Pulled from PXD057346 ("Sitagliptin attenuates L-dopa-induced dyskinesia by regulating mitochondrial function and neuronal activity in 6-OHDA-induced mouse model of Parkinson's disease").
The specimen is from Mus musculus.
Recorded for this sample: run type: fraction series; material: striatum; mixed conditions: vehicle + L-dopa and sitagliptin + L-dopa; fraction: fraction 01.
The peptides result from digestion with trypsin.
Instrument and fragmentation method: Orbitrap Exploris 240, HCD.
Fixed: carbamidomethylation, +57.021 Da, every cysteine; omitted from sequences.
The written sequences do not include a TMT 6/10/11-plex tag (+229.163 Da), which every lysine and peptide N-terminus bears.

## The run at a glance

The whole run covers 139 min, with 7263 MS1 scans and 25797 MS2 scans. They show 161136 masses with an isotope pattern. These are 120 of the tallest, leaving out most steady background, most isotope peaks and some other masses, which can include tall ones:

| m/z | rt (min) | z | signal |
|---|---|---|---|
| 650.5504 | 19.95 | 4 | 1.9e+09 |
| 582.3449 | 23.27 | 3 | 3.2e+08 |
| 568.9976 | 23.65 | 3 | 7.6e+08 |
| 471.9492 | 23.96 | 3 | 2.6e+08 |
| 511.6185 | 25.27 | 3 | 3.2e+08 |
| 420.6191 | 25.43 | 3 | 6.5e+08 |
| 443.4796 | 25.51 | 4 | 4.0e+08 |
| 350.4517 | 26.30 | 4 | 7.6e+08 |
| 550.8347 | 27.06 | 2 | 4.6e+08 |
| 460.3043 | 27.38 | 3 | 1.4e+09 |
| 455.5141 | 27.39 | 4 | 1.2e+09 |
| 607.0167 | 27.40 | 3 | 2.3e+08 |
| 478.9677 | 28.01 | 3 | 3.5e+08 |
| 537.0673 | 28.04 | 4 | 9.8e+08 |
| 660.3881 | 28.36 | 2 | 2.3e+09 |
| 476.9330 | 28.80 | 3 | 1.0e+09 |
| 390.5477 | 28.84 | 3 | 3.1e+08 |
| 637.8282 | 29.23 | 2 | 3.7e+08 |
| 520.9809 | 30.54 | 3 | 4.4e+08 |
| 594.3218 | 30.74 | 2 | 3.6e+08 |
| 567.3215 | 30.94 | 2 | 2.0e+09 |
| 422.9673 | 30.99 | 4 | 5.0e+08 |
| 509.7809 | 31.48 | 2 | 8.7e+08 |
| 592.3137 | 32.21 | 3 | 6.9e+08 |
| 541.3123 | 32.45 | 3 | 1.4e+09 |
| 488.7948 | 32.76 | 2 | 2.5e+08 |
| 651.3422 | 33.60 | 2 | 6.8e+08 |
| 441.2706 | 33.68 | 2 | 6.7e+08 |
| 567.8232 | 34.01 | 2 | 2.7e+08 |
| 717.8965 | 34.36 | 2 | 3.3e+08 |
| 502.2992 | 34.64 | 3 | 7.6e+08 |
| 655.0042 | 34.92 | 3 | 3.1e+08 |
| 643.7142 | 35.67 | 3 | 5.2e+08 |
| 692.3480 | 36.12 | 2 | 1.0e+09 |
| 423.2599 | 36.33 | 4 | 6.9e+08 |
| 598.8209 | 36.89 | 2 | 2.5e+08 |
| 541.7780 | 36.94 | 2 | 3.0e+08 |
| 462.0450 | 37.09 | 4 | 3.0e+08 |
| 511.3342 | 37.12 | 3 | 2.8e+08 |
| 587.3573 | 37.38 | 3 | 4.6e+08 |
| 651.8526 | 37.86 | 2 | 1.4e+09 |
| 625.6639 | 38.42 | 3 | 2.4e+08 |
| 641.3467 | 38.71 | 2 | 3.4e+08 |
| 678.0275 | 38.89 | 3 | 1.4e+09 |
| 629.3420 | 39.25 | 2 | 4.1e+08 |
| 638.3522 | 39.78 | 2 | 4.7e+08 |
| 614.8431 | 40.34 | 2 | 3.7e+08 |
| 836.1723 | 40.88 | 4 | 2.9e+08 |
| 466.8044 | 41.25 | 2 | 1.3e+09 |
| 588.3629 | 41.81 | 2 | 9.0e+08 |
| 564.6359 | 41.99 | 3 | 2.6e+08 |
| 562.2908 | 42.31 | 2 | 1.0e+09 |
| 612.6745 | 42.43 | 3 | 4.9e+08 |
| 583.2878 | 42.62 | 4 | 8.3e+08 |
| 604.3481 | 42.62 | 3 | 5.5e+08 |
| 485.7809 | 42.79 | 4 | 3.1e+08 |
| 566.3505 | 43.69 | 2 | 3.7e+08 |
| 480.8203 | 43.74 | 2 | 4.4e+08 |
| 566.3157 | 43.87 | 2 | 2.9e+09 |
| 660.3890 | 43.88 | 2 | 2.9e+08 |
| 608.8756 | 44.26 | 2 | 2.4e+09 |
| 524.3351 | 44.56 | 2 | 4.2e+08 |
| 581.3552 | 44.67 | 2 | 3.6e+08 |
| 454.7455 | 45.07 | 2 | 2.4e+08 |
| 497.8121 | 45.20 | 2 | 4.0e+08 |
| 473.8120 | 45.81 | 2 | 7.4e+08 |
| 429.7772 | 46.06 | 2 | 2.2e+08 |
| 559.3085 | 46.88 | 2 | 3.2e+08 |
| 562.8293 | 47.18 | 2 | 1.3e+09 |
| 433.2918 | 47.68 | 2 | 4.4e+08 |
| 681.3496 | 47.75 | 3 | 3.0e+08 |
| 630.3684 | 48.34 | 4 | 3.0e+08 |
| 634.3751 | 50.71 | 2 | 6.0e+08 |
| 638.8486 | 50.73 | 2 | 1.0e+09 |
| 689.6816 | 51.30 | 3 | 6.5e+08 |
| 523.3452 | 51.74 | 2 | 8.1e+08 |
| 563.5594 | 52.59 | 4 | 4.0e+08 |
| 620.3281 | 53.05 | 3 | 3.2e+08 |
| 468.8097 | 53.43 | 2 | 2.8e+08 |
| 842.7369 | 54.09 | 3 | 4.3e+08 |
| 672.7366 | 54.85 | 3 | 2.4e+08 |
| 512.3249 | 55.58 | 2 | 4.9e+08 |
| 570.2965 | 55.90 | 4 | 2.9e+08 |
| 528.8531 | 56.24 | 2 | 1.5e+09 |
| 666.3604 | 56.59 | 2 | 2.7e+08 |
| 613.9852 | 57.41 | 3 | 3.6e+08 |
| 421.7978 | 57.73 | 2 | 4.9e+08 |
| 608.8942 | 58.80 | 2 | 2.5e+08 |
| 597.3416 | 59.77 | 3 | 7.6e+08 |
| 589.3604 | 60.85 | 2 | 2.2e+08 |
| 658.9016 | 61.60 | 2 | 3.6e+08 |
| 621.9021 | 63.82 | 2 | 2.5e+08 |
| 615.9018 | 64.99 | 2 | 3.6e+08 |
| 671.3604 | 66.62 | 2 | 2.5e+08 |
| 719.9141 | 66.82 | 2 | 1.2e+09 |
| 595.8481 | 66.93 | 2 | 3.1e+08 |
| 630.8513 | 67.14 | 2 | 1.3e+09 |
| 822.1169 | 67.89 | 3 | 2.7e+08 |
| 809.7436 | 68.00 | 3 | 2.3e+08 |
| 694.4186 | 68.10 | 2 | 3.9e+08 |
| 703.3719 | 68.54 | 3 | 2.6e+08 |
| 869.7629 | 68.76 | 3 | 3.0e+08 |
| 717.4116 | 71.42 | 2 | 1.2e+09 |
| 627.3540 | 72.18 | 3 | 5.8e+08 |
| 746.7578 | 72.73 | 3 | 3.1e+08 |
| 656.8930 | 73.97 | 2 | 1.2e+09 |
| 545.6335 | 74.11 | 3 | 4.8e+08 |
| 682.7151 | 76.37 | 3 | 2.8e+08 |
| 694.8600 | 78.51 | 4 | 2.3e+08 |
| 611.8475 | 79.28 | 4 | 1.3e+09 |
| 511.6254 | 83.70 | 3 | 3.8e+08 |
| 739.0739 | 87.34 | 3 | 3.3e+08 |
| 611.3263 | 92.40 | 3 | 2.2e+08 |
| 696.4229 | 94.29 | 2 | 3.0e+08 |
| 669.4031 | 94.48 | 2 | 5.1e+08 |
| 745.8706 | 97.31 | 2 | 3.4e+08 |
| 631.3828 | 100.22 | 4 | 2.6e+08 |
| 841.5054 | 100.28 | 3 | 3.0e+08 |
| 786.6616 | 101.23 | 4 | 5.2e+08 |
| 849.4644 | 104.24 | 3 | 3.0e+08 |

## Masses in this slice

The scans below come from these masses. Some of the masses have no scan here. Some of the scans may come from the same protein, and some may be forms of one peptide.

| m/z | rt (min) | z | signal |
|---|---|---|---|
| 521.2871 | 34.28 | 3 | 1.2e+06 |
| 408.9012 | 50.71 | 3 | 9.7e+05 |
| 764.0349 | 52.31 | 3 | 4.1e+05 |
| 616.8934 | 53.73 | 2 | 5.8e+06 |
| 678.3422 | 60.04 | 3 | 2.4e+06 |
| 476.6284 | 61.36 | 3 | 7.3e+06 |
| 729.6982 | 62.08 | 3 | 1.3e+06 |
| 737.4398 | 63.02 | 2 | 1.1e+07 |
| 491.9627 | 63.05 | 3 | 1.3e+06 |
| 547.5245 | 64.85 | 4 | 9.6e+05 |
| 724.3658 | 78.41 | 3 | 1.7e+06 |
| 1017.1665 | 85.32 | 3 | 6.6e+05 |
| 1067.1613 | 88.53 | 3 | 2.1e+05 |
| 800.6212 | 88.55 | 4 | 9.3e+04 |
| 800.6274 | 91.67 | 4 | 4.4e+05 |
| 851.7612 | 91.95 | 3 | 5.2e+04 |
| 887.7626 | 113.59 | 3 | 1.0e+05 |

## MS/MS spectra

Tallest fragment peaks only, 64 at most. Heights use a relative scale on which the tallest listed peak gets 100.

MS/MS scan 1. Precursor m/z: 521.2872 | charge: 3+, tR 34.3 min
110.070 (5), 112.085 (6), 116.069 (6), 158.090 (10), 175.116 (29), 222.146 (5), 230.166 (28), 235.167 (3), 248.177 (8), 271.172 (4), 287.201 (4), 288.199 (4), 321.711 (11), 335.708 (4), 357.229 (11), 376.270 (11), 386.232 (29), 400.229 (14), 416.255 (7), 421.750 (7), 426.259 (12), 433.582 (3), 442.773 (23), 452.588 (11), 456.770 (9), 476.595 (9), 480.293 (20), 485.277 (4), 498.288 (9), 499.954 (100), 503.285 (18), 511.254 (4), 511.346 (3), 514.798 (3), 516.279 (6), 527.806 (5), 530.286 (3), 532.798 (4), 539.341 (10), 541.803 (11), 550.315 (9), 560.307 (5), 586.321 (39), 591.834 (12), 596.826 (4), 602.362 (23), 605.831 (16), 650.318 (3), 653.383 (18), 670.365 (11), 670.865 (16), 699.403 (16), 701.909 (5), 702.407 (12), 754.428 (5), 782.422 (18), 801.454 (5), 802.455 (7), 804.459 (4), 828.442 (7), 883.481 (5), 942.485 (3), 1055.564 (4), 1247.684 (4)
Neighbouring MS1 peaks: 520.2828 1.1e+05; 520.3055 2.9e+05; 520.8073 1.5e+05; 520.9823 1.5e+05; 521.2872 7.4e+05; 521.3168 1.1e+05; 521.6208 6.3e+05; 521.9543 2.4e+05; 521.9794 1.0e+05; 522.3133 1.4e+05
Candidate: GRLNELM[Oxidation]SQIR - almost certain, 99%
Source protein: Nuclear pore complex protein Nup54 (Nup54, Q8BTS4)
Peak annotations: precursor-CH4SO 3+ (499.954) | y5-CH4SO (586.321) | y1 (175.116) | cleaved tag (230.166) | y4 (503.285) | b4-NH3 (653.383) | b5-NH3 (782.422) | y6-CH4SO (699.403) | b5 2+ (400.229) | b2-NH3 (426.259) | b3-NH3 (539.341) | y1-NH3 (158.090) | b6 2+ (456.770) | y3 (416.255) | y7-CH4SO (828.442) | Imm-R-NH3 (112.085) | b2 2+ (222.146) | y4-H2O (485.277) | y2-NH3 (271.172) | y9-CH4SO (1055.564) | b4 2+ (335.708) | y2 (288.199) | b7 2+ (530.286) | y8-CH4SO (942.485) | y5 (650.318)

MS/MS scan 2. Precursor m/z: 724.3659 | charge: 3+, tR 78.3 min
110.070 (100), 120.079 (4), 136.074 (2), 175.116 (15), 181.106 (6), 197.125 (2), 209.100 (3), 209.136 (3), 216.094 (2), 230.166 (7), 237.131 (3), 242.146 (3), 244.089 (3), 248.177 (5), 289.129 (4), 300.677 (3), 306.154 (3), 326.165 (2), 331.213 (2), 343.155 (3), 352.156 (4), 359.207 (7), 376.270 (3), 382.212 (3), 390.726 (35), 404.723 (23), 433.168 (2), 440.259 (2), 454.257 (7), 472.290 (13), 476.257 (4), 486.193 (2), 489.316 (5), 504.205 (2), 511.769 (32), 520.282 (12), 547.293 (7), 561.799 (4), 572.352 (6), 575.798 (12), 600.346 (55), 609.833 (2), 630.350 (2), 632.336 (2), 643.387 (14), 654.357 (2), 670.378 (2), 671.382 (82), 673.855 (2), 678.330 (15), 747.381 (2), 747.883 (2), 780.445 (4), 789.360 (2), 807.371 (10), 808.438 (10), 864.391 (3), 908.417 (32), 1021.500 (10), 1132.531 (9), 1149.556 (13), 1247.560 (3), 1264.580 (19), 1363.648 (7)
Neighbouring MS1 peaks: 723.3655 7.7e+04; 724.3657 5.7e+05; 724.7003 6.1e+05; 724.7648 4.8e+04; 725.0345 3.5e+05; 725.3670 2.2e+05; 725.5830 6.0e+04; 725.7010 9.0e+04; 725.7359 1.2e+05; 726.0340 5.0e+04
Candidate: ELQAHVDQITEMAAVMR - almost certain, 99%
Source protein: FGFR1 oncogene partner 2 homolog (Fgfr1op2, Q9CRA9)
Peak annotations: Imm-H (110.070) | b4 (671.382) | b3 (600.346) | y8 (908.417) | b7 2+ (511.769) | b5 2+ (404.723) | y11 (1264.580) | y1 (175.116) | y6 (678.330) | a4 (643.387) | b2 (472.290) | y10 (1149.556) | b8 2+ (575.798) | y7 (807.371) | b5 (808.438) | y9 (1021.500) | y10-NH3 (1132.531) | b1 (359.207) | y12 (1363.648) | y5 (547.293) | cleaved tag (230.166) | b6 2+ (454.257) | int AH-CO (181.106) | a3 (572.352) | y2-NH3 (289.129) | y4 (476.257) | a5 (780.445) | int HVD (352.156) | int AH (209.100) | y2 (306.154) | int DQ (244.089) | int HV (237.131) | int VDQ (343.155) | y11-NH3 (1247.560) | int HV-CO (209.136) | int LQ (242.146) | int TEMA (433.168) | b11 2+ M+1 (747.883) | b9 2+ (632.336) | b11 2+ (747.381) | b10-H2O 2+ (673.855) | int DQ-CO (216.094) | a1 (331.213) | y7-H2O (789.360) | b4-NH3 (654.357)

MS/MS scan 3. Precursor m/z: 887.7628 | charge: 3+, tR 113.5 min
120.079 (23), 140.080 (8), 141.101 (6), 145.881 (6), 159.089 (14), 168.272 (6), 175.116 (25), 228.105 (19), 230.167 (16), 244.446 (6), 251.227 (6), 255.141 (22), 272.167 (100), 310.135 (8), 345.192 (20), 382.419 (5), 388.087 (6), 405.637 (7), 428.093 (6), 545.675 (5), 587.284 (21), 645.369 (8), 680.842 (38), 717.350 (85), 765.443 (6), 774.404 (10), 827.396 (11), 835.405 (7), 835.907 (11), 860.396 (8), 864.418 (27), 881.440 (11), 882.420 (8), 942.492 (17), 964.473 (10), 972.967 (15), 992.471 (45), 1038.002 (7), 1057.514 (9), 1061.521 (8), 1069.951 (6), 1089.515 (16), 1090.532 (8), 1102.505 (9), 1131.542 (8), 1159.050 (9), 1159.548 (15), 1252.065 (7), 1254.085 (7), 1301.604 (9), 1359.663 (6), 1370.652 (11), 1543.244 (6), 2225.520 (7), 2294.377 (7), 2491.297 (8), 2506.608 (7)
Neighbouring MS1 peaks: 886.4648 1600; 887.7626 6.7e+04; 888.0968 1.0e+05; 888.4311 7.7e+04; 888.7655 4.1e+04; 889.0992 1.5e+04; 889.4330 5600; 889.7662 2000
Candidate: DLGSDFQPPDFRDLLEWEPR - almost certain, 99%
Source protein: Microtubule cross-linking factor 2 (Mtcl2, E1U8D0)
Peak annotations: y2 (272.167) | b5 (717.350) | b7 (992.471) | y10 2+ (680.842) | b6 (864.418) | y1 (175.116) | Imm-F (120.079) | y2-NH3 (255.141) | y4 (587.284) | b1 (345.192) | y7 (942.492) | b8 (1089.515) | cleaved tag (230.167) | y15 2+ (972.967) | y19 2+ M+1 (1159.548) | Imm-W (159.089) | y13 2+ M+1 (835.907) | b15-H2O 2+ (964.473) | b10 (1301.604) | y19 2+ (1159.050) | y8 (1057.514) | y18 2+ (1102.505) | b13 2+ (860.396) | int PPD (310.135) | y13 2+ (835.405) | b16 2+ (1038.002)

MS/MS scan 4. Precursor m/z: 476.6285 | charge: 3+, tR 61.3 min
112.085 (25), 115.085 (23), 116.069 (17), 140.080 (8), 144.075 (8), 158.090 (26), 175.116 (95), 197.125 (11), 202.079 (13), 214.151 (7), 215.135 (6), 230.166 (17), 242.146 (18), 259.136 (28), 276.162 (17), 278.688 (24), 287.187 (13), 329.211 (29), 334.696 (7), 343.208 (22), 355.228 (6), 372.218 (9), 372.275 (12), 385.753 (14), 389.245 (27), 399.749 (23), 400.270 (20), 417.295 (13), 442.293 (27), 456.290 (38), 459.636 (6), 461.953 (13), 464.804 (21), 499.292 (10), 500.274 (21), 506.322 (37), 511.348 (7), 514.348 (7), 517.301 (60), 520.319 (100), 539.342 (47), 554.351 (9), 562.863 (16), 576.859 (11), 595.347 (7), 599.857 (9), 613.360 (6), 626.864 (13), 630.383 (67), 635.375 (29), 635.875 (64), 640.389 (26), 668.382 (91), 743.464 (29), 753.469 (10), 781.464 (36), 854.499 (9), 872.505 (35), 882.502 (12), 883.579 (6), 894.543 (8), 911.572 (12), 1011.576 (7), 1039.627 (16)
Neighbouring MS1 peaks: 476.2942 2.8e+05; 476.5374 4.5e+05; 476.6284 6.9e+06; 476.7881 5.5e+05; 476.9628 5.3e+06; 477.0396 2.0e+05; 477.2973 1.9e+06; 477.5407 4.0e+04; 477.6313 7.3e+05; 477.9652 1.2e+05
Candidate: GLREILQITR - almost certain, 99%
Source protein: FGFR1 oncogene partner 2 homolog (Fgfr1op2, Q9CRA9)
Peak annotations: b7 2+ (520.319) | y1 (175.116) | b4-NH3 (668.382) | y5 (630.383) | y4 (517.301) | b3-NH3 (539.342) | b6 2+ (456.290) | b5-NH3 (781.464) | y7 (872.505) | y6 (743.464) | y2-NH3 (259.136) | y3 (389.245) | y1-NH3 (158.090) | Imm-R-NH3 (112.085) | b3 2+ (278.688) | b5 2+ (399.749) | b4 2+ (343.208) | y4-NH3 (500.274) | b2 (400.270) | int LQ (242.146) | y2 (276.162) | cleaved tag (230.166) | b7 (1039.627) | b1 (287.187) | b6 (911.572) | a2 (372.275) | int IT-H2O (197.125) | b8 2+ (576.859) | y4-H2O (499.292) | y3-NH3 (372.218) | y7-H2O (854.499) | b6-NH3 (894.543) | b4-NH3 2+ (334.696) | int LQ-CO (214.151) | y8-NH3 (1011.576) | y5-NH3 (613.360) | int ILQ (355.228) | a6 (883.579) | int IT (215.135)

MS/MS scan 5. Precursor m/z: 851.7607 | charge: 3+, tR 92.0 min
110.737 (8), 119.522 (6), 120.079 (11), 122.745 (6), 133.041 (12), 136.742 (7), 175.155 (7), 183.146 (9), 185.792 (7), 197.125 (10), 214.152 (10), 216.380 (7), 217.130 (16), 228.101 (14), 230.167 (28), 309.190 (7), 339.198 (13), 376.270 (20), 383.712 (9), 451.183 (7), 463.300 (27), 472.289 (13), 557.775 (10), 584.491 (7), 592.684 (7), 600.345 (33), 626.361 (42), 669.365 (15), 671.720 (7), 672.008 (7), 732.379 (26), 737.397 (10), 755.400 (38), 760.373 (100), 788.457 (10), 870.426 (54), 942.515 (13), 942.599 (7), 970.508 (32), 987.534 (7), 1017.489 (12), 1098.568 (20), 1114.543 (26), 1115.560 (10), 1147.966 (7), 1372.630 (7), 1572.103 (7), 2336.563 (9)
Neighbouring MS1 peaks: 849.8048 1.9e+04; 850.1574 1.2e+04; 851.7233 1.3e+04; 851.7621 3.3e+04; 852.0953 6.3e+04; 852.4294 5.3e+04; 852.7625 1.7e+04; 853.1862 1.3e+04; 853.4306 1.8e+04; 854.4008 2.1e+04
Candidate: LEQCPLQLNNPFN[Deamidated]EYSK - almost certain, 99%
Source protein: Target of rapamycin complex 2 subunit MAPKAP1 (Mapkap1, Q8BKH7)
Peak annotations: b4 (760.373) | y5 (870.426) | y3 (626.361) | y4 (755.400) | b3 (600.345) | b6 (970.508) | cleaved tag (230.167) | y2 (463.300) | a4 (732.379) | y7 (1114.543) | y1 (376.270) | b7 (1098.568) | int PLQ (339.198) | a6 (942.515) | b2 (472.289) | y6 (1017.489) | Imm-C(cam) (133.041) | Imm-F (120.079) | y7 2+ (557.775) | y4-H2O (737.397)

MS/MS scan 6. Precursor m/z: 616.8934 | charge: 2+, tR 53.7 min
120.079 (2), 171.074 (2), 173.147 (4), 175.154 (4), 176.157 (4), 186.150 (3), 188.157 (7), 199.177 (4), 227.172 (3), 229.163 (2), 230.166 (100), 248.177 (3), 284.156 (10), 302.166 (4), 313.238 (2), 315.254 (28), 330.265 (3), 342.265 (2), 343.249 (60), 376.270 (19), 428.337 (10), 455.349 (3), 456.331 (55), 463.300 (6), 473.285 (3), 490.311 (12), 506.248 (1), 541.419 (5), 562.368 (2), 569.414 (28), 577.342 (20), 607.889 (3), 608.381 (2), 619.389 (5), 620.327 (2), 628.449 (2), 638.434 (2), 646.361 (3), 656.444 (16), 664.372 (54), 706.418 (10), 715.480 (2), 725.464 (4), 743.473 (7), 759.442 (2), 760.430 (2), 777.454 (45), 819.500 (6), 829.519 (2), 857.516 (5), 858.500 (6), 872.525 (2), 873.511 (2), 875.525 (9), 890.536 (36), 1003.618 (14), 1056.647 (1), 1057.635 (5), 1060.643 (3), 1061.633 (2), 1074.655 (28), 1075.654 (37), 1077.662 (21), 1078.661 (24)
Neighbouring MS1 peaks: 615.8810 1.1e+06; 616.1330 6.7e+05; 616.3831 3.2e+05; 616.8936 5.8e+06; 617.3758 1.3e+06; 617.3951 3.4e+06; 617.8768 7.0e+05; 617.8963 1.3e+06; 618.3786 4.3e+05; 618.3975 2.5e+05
Candidate: LIISSNK - about even, 50%; or LILSSNK - about even, 50%
Mass alone cannot separate the I and L versions.
Source protein: Leucine-rich repeat transmembrane neuronal protein 4 (Lrrtm4, Q80XG9) (or a close relative)
Peak annotations (first sequence): cleaved tag (230.166) | b1 (343.249) | b2 (456.331) | y4 (664.372) | y5 (777.454) | y6 (890.536) | b3 (569.414) | a1 (315.254) | y3 (577.342) | y1 (376.270) | b4 (656.444) | y2 (490.311) | a2 (428.337) | b5 (743.473) | b6 (857.516) | a3 (541.419) | int II-CO (199.177) | b5-H2O (725.464) | int II (227.172) | y2-NH3 (473.285) | precursor-H2O 2+ (607.889) | y4-H2O (646.361) | b4-H2O (638.434) | a5 (715.480) | precursor-NH3 2+ (608.381) | y6-H2O (872.525) | y6-NH3 (873.511) | a4 (628.449) | y5-H2O (759.442) | y5-NH3 (760.430) | a6 (829.519)

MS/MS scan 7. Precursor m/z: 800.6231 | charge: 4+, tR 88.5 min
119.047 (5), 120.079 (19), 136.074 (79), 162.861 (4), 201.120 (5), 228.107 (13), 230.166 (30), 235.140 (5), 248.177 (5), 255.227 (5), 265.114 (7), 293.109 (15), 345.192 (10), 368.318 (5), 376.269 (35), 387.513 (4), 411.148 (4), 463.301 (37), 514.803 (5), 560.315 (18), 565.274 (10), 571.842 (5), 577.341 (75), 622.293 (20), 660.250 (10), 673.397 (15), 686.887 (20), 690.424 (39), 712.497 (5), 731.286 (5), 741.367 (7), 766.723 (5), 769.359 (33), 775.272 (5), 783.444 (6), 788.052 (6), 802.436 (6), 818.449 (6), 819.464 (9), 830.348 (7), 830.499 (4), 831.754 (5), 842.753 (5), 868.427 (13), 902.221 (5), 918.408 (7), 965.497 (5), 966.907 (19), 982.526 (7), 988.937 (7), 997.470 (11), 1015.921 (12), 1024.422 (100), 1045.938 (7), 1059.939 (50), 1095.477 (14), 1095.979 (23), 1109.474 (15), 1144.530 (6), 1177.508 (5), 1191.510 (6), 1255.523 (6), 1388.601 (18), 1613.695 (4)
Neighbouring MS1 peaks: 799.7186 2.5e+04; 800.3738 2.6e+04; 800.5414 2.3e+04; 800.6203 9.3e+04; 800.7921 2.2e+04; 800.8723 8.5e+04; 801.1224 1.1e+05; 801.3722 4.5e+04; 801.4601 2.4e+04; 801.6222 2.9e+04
Candidate: N[Deamidated]GYGFVEFEDSRDADDAVYELNSK - almost certain, 99%
Source protein: Serine/arginine-rich splicing factor 6 (Srsf6, Q3TWW8)
Peak annotations: b16 2+ (1024.422) | Imm-Y (136.074) | y3 (577.341) | b17 2+ (1059.939) | y4 (690.424) | y2 (463.301) | y1 (376.269) | b5 (769.359) | cleaved tag (230.166) | b4 (622.293) | Imm-F (120.079) | b15 2+ (966.907) | y3-NH3 (560.315) | b10 (1388.601) | y4-NH3 (673.397) | b18 2+ (1109.474) | int YE (293.109) | b6 (868.427) | b7 (997.470) | b3 (565.274) | b1 (345.192) | y5 (819.464) | a5 (741.367) | y6 (982.526) | int YE-CO (265.114) | b20 2+ (1255.523) | y5-NH3 (802.436) | b8 (1144.530) | y6-NH3 (965.497)

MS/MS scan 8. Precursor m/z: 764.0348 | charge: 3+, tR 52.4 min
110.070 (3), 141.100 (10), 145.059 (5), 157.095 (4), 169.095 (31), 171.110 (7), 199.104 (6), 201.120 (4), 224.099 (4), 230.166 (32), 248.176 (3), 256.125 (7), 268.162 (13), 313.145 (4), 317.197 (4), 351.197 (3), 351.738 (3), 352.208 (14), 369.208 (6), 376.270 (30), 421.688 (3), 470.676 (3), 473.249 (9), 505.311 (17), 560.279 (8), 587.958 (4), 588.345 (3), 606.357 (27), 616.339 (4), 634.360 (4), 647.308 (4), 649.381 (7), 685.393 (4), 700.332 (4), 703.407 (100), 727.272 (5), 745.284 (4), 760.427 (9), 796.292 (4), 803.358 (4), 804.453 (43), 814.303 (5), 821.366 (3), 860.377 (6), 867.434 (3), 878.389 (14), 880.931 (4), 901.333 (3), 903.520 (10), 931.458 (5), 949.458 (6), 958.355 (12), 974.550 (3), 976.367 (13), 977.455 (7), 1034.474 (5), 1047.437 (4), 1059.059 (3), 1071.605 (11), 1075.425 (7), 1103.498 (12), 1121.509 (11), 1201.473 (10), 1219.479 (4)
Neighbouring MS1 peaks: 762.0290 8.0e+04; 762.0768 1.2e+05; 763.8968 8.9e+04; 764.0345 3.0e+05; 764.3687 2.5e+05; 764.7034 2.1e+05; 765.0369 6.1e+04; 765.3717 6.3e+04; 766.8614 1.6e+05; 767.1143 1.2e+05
Candidate: SSS[Phospho]SSSSGVGSPAVTPTEK - about even, 50%; or SS[Phospho]SSSSSGVGSPAVTPTEK - about even, 40%; or SSSS[Phospho]SSSGVGSPAVTPTEK - less likely, 5%
Too few site-determining ions to place the modification firmly.
Source protein: SLIT-ROBO Rho GTPase-activating protein 3 (Srgap3, Q812A2)
Peak annotations (first sequence): y4 (703.407) | y5 (804.453) | cleaved tag (230.166) | int PA (169.095) | y1 (376.270) | y3 (606.357) | y2 (505.311) | b8-H3PO4 (878.389) | y4 2+ (352.208) | b8 (976.367) | int PAV (268.162) | b8-H2O (958.355) | b11-H3PO4 (1121.509) | y8 (1071.605) | b11-H2O (1201.473) | int PA-CO (141.100) | y6 (903.520) | b3-H3PO4 (473.249) | b4-H3PO4 (560.279) | int AV (171.110) | b9-H3PO4 (977.455) | int SPA (256.125) | b9 (1075.425) | int TP (199.104) | int PAVT (369.208) | b5-H2O (727.272) | int SG (145.059) | b6-H2O (814.303) | b10-H3PO4 (1034.474) | b5-H3PO4 (647.308) | y4-H2O (685.393) | a9 (1047.437) | int GSPA (313.145) | int GV (157.095) | b5 (745.284) | int VT (201.120) | b11 (1219.479) | b1 (317.197) | b7-H2O (901.333) | y7 (974.550) | b7-H3PO4 (821.366) | y3-H2O (588.345)

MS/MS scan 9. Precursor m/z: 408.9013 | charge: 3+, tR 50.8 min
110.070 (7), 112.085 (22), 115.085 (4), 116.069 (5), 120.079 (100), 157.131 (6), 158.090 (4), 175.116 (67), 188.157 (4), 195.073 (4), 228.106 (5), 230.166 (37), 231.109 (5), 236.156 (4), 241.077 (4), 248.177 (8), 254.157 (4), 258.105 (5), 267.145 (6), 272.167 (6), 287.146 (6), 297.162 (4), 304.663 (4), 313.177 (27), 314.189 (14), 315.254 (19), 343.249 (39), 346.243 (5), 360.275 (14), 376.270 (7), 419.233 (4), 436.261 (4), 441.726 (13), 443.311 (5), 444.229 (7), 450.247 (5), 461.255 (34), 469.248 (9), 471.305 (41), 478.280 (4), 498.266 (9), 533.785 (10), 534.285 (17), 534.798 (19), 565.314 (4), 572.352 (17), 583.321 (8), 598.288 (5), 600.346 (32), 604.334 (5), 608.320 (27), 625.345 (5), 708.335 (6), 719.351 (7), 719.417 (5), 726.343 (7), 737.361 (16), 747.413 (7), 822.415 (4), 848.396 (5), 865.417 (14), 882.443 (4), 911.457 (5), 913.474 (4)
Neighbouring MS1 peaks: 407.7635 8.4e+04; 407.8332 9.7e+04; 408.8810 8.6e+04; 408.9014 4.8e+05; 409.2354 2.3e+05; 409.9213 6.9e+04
Candidate: LQEFFRR - more likely than not, 75%; or IQEFFRR - less likely, 20%
Mass alone cannot separate the I and L versions.
Source protein: SLIT-ROBO Rho GTPase-activating protein 3 (Srgap3, Q812A2) (or a close relative)
Peak annotations (first sequence): Imm-F (120.079) | y1 (175.116) | b2 (471.305) | b1 (343.249) | cleaved tag (230.166) | y3-NH3 (461.255) | b3 (600.346) | y4-NH3 (608.320) | y4 2+ (313.177) | Imm-R-NH3 (112.085) | a1 (315.254) | a3 (572.352) | y5-NH3 (737.361) | y2-NH3 (314.189) | y6-NH3 (865.417) | y6 2+ (441.726) | b3-NH3 (583.321) | b4 (747.413) | a2 (443.311) | int QE (258.105) | y4 (625.345) | a4 (719.417) | y1-NH3 (158.090) | y4-NH3 2+ (304.663) | y6 (882.443) | y3 (478.280)

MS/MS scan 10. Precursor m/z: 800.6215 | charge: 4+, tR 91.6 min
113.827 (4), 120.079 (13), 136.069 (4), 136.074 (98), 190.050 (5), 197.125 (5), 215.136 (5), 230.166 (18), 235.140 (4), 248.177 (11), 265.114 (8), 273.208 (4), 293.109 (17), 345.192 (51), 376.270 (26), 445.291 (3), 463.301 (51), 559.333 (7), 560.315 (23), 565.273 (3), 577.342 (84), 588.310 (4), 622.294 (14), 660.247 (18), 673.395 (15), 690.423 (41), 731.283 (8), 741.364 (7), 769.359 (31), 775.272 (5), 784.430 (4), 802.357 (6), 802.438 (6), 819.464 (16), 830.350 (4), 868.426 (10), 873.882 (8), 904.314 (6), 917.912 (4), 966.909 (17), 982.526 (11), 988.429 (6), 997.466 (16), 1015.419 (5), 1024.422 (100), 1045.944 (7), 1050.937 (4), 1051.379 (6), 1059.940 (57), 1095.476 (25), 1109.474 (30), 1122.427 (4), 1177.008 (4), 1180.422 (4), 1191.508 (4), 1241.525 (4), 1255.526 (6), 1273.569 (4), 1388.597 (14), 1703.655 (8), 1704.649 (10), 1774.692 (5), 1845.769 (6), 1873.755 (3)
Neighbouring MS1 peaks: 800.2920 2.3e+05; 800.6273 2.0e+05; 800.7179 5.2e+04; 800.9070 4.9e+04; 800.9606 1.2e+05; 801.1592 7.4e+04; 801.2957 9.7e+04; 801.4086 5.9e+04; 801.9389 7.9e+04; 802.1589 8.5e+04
The same precursor as scan 7, but 3 min later. The peaks in common include scan 7's b18 2+, b20 2+, y1, y2, y3, y4, y5 and y6.
Candidate: N[Deamidated]GYGFVEFEDSRDADDAVYELNSK - almost certain, 99%
Source protein: Serine/arginine-rich splicing factor 6 (Srsf6, Q3TWW8)
Peak annotations: b16 2+ (1024.422) | Imm-Y (136.074) | y3 (577.342) | b17 2+ (1059.940) | b1 (345.192) | y2 (463.301) | y4 (690.423) | b5 (769.359) | b18 2+ (1109.474) | y1 (376.270) | y3-NH3 (560.315) | cleaved tag (230.166) | b15 2+ (966.909) | int YE (293.109) | b7 (997.466) | y5 (819.464) | y4-NH3 (673.395) | b10 (1388.597) | b4 (622.294) | Imm-F (120.079) | y6 (982.526) | b6 (868.426) | b13 2+ (873.882) | int YE-CO (265.114) | y3-H2O (559.333) | a5 (741.364) | b20 2+ (1255.526) | y5-NH3 (802.438) | b16-H2O 2+ (1015.419) | b17-H2O 2+ (1050.937) | b9 (1273.569) | b3 (565.273) | y2-H2O (445.291)

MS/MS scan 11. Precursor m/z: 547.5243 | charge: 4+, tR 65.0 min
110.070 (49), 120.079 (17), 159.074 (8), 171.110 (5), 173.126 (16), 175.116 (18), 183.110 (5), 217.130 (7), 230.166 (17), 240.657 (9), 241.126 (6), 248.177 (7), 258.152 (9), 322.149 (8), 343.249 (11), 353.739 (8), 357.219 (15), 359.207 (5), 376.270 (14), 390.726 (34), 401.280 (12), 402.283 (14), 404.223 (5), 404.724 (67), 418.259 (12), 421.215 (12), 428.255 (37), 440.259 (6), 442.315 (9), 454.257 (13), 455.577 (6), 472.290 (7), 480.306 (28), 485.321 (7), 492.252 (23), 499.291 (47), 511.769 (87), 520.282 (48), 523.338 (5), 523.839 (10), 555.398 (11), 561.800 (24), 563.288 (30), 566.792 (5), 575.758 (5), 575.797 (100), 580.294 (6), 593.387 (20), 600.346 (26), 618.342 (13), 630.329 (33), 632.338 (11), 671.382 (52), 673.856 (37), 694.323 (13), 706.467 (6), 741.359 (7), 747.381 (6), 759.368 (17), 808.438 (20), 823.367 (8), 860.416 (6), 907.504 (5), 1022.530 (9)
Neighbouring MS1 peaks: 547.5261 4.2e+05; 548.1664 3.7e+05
Compared with scan 2, the neutral mass is about 15.99 Da heavier. The peaks in common include scan 2's b5, b5 2+, b6 2+, b7 2+, b8 2+, b9 2+, b11 2+ and y1. Shifted by that mass: that scan's y2 to 322.149, y4 to 492.252, y5 to 563.288, y6 to 694.323, y7 to 823.367.
Candidate: ELQAHVDQITEMAAVM[Oxidation]R - almost certain, 99%
Source protein: FGFR1 oncogene partner 2 homolog (Fgfr1op2, Q9CRA9)
Peak annotations: b8 2+ (575.797) | b7 2+ (511.769) | b5 2+ (404.724) | b4 (671.382) | Imm-H (110.070) | y5-CH4SO (499.291) | y4-CH4SO (428.255) | b10-H2O 2+ (673.856) | y6-CH4SO (630.329) | y5 (563.288) | b3 (600.346) | y4 (492.252) | b5 (808.438) | y1 (175.116) | y7-CH4SO (759.368) | cleaved tag (230.166) | y3-CH4SO (357.219) | y6 (694.323) | b6 2+ (454.257) | y3 (421.215) | b9 2+ (632.338) | y2-CH4SO (258.152) | b7 (1022.530) | y2 (322.149) | y7 (823.367) | b2 (472.290) | y8-CH4SO (860.416) | b11 2+ (747.381) | b1 (359.207) | b6 (907.504) | b8-H2O 2+ (566.792) | int AV (171.110)

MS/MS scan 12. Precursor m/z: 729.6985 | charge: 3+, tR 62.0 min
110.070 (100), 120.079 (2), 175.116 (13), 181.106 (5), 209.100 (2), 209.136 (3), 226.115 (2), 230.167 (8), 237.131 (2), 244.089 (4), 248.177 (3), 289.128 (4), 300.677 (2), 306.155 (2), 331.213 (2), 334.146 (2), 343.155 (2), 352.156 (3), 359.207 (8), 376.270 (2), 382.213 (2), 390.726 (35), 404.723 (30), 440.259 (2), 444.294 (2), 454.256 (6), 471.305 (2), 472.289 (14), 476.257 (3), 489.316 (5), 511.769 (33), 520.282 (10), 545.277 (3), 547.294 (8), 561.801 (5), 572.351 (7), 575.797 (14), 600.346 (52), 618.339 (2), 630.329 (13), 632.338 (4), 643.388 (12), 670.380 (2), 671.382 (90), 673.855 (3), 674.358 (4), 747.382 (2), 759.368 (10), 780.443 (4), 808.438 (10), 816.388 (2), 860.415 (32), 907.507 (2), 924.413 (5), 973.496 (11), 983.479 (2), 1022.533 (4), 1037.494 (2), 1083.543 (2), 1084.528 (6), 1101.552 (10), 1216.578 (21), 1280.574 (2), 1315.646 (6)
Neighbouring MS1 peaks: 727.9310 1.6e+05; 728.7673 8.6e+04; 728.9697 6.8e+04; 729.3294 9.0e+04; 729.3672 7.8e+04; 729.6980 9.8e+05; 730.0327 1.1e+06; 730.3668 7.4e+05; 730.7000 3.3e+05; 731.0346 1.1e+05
The same neutral mass as scan 11, at another charge, but 3 min earlier. A modification may sit on another residue here, which would move the fragments between the two sites. Recurring here: scan 11's b6, b6 2+, b7, b7 2+, b8 2+, b9 2+, b11 2+ and y1.
Candidate: ELQAHVDQITEM[Oxidation]AAVMR - almost certain, 99%
Source protein: FGFR1 oncogene partner 2 homolog (Fgfr1op2, Q9CRA9)
Peak annotations: Imm-H (110.070) | b4 (671.382) | b3 (600.346) | b7 2+ (511.769) | y8-CH4SO (860.415) | b5 2+ (404.723) | y11-CH4SO (1216.578) | b2 (472.289) | b8 2+ (575.797) | y1 (175.116) | y6-CH4SO (630.329) | a4 (643.388) | y9-CH4SO (973.496) | y7-CH4SO (759.368) | y10-CH4SO (1101.552) | b5 (808.438) | y5 (547.294) | b1 (359.207) | cleaved tag (230.167) | a3 (572.351) | y12-CH4SO (1315.646) | b6 2+ (454.256) | int AH-CO (181.106) | y8 (924.413) | b9 2+ (632.338) | a5 (780.443) | b10-H2O 2+ M+1 (674.358) | int DQ (244.089) | y2-NH3 (289.128) | b7 (1022.533) | int HV-CO (209.136) | int HVD (352.156) | y4 (476.257) | b10-H2O 2+ (673.855) | y2 (306.155) | int AH (209.100) | a2 (444.294) | a1 (331.213) | y11 (1280.574) | y9 (1037.494) | b11 2+ (747.382) | b6 (907.507) | int VDQ (343.155) | int HV (237.131)

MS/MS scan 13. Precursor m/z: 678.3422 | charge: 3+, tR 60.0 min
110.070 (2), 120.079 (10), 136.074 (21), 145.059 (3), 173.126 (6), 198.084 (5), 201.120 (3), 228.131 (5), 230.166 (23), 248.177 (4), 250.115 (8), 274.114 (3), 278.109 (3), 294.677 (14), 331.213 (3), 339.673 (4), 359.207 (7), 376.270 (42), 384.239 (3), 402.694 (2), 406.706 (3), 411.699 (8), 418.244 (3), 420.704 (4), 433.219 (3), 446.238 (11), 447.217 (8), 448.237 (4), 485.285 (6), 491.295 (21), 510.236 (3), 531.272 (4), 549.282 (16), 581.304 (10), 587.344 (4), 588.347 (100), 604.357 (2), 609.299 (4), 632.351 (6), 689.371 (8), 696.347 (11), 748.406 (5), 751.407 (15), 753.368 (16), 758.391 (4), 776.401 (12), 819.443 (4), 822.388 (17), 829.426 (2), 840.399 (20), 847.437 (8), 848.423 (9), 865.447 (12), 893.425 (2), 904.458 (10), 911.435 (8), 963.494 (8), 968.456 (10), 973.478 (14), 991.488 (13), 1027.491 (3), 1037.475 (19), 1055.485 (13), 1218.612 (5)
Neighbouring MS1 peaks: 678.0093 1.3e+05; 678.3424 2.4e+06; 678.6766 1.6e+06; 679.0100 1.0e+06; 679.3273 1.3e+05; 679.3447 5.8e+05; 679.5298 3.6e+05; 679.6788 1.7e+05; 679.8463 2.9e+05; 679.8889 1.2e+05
Candidate: M[Oxidation]ATFGSAGSINYPDK - almost certain, 99%
Source protein: SLIT-ROBO Rho GTPase-activating protein 3 (Srgap3, Q812A2)
Peak annotations: y3 (588.347) | y1 (376.270) | cleaved tag (230.166) | y2 (491.295) | Imm-Y (136.074) | b6 (840.399) | b9-H2O (1037.475) | b6-H2O (822.388) | b3 (549.282) | b5 (753.368) | y4 (751.407) | y3 2+ (294.677) | b9-CH4SO (991.488) | b9 (1055.485) | y5 (865.447) | b6-CH4SO (776.401) | b4 (696.347) | b8-CH4SO (904.458) | b8 (968.456) | Imm-F (120.079) | y5-NH3 (848.423) | b5-CH4SO (689.371) | b7 (911.435) | y5-H2O (847.437) | int NY-CO (250.115) | b4-CH4SO (632.351) | b3-CH4SO (485.285) | int SI-CO (173.126) | int IN (228.131) | b11-CH4SO (1218.612) | b3-H2O (531.272) | b2 (448.237) | a9 (1027.491) | int NY (278.109) | int GS (145.059) | int SI (201.120) | b2-CH4SO (384.239) | b7-H2O (893.425)

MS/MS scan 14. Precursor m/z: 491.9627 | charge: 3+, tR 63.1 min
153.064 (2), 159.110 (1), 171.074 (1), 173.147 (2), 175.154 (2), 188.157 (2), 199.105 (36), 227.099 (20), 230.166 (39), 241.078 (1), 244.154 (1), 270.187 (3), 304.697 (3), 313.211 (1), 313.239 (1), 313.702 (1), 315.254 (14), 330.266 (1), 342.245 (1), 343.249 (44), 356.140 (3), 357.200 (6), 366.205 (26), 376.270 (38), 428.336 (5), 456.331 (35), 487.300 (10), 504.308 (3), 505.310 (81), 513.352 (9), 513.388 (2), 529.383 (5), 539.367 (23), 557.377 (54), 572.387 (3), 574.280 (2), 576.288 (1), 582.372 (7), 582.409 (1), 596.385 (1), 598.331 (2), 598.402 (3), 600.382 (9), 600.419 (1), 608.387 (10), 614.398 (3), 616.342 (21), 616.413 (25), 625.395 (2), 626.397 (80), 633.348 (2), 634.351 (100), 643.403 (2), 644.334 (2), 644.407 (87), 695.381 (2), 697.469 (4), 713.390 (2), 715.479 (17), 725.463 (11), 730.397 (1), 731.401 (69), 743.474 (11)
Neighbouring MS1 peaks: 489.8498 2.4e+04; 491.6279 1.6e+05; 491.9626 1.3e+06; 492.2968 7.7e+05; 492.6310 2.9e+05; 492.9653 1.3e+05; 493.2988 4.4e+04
Candidate: LLTSVPEEK - almost certain, 99%
Source protein: Proenkephalin-B (Pdyn, O35852)
Peak annotations: y3 (634.351) | b4 (644.407) | y2 (505.310) | b4-H2O (626.397) | y4 (731.401) | b3 (557.377) | b1 (343.249) | cleaved tag (230.166) | y1 (376.270) | int PE-CO (199.105) | b2 (456.331) | y4 2+ (366.205) | a4 (616.413) | b3-H2O (539.367) | y3-H2O (616.342) | int PE (227.099) | a5 (715.479) | a1 (315.254) | b5 (743.474) | b5-H2O (725.463) | y2-H2O (487.300) | y4-H2O 2+ (357.200) | a2 (428.336) | a3 (529.383) | int PEE (356.140) | y4-H2O (713.390) | y2-H2O 2+ (244.154)

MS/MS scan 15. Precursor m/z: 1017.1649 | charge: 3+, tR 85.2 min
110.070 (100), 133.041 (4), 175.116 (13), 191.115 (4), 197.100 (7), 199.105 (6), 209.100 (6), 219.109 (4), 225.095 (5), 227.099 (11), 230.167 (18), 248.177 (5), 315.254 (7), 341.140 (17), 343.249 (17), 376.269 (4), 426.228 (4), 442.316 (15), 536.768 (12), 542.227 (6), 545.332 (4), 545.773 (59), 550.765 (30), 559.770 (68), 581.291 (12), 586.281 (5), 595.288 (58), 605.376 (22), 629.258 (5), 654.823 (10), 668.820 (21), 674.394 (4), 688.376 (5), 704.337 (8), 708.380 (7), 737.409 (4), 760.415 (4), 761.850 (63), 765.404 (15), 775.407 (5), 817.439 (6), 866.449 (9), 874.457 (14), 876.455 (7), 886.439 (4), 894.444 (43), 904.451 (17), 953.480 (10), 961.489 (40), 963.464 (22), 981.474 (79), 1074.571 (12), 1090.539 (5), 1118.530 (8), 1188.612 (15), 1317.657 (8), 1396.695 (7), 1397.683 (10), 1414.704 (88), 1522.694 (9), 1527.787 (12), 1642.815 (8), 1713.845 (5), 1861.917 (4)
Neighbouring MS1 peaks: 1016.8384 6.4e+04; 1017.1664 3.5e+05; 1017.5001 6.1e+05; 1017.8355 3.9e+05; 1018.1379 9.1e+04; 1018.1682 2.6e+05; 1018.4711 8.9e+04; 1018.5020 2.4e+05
Candidate: IVYCESHAFADIPENISGGSQGLSLR - almost certain, 99%
Source protein: Leucine-rich repeat transmembrane neuronal protein 4 (Lrrtm4, Q80XG9)
Peak annotations: Imm-H (110.070) | y14 (1414.704) | b6 (981.474) | b7 2+ (559.770) | b11 2+ (761.850) | b8 2+ (595.288) | b5 (894.444) | y10 (961.489) | b7-H2O 2+ (550.765) | b6-H2O (963.464) | b3 (605.376) | b9 2+ (668.820) | cleaved tag (230.167) | b1 (343.249) | int PEN (341.140) | y12 (1188.612) | b2 (442.316) | b4 (765.404) | y9 (874.457) | y1 (175.116) | y11 (1074.571) | y15 (1527.787) | int PE (227.099) | a6 (953.480) | y14-NH3 (1397.683) | b11 (1522.694) | a5 (866.449) | b7 (1118.530) | b10 2+ (704.337) | y16 (1642.815) | y13 (1317.657) | int SH-CO (197.100) | y14-H2O (1396.695) | a1 (315.254) | y8 (817.439) | int PE-CO (199.105) | int HA (209.100) | y17 (1713.845) | int SH (225.095) | b8-H2O 2+ (586.281) | a7 (1090.539) | y5 (545.332) | a4 (737.409) | y7 (760.415) | Imm-C(cam) (133.041) | int AF-CO (191.115) | int AF (219.109)

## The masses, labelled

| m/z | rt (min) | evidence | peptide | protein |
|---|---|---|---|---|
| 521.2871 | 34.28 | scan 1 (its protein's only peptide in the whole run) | GRLNELM[Oxidation]SQIR | Nup54 (rests on one peptide) |
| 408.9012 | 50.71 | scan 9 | LQEFFRR (I or L uncertain) | Srgap3 (or a close relative) |
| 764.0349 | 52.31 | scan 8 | SSS[Phospho]SSSSGVGSPAVTPTEK (site uncertain) | Srgap3 |
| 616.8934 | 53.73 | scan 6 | LIISSNK (I or L uncertain) | Lrrtm4 (or a close relative) |
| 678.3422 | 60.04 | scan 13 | M[Oxidation]ATFGSAGSINYPDK | Srgap3 |
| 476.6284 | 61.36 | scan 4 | GLREILQITR | Fgfr1op2 |
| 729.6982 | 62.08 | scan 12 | ELQAHVDQITEM[Oxidation]AAVMR | Fgfr1op2 |
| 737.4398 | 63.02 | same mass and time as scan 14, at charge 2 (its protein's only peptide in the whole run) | LLTSVPEEK | Pdyn (rests on one peptide) |
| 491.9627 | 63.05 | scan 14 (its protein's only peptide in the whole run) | LLTSVPEEK | Pdyn (rests on one peptide) |
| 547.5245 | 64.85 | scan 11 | ELQAHVDQITEMAAVM[Oxidation]R | Fgfr1op2 |
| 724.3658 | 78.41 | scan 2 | ELQAHVDQITEMAAVMR | Fgfr1op2 |
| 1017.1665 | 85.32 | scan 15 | IVYCESHAFADIPENISGGSQGLSLR | Lrrtm4 |
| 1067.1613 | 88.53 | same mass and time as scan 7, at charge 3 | N[Deamidated]GYGFVEFEDSRDADDAVYELNSK | Srsf6 |
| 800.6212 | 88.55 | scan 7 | N[Deamidated]GYGFVEFEDSRDADDAVYELNSK | Srsf6 |
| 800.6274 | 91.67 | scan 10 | N[Deamidated]GYGFVEFEDSRDADDAVYELNSK | Srsf6 |
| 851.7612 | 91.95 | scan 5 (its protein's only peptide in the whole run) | LEQCPLQLNNPFN[Deamidated]EYSK | Mapkap1 (rests on one peptide) |
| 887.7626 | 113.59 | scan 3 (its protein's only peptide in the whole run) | DLGSDFQPPDFRDLLEWEPR | Mtcl2 (rests on one peptide) |

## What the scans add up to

- Scans 2, 4, 11 and 12: 2 peptides of FGFR1 oncogene partner 2 homolog (Fgfr1op2, Q9CRA9). These scans cover residues 171-187 and 213-222 of its 253 residues.
- Scans 6 and 15: 2 peptides of Leucine-rich repeat transmembrane neuronal protein 4 (Lrrtm4, Q80XG9). These scans cover residues 44-69 and 114-120 of its 590 residues. 1 of the peptides could also come from a close relative.
- Scans 8, 9 and 13: 3 peptides of SLIT-ROBO Rho GTPase-activating protein 3 (Srgap3, Q812A2). These scans cover residues 49-55, 914-928 and 1068-1086 of its 1099 residues. 1 of the peptides could also come from a close relative.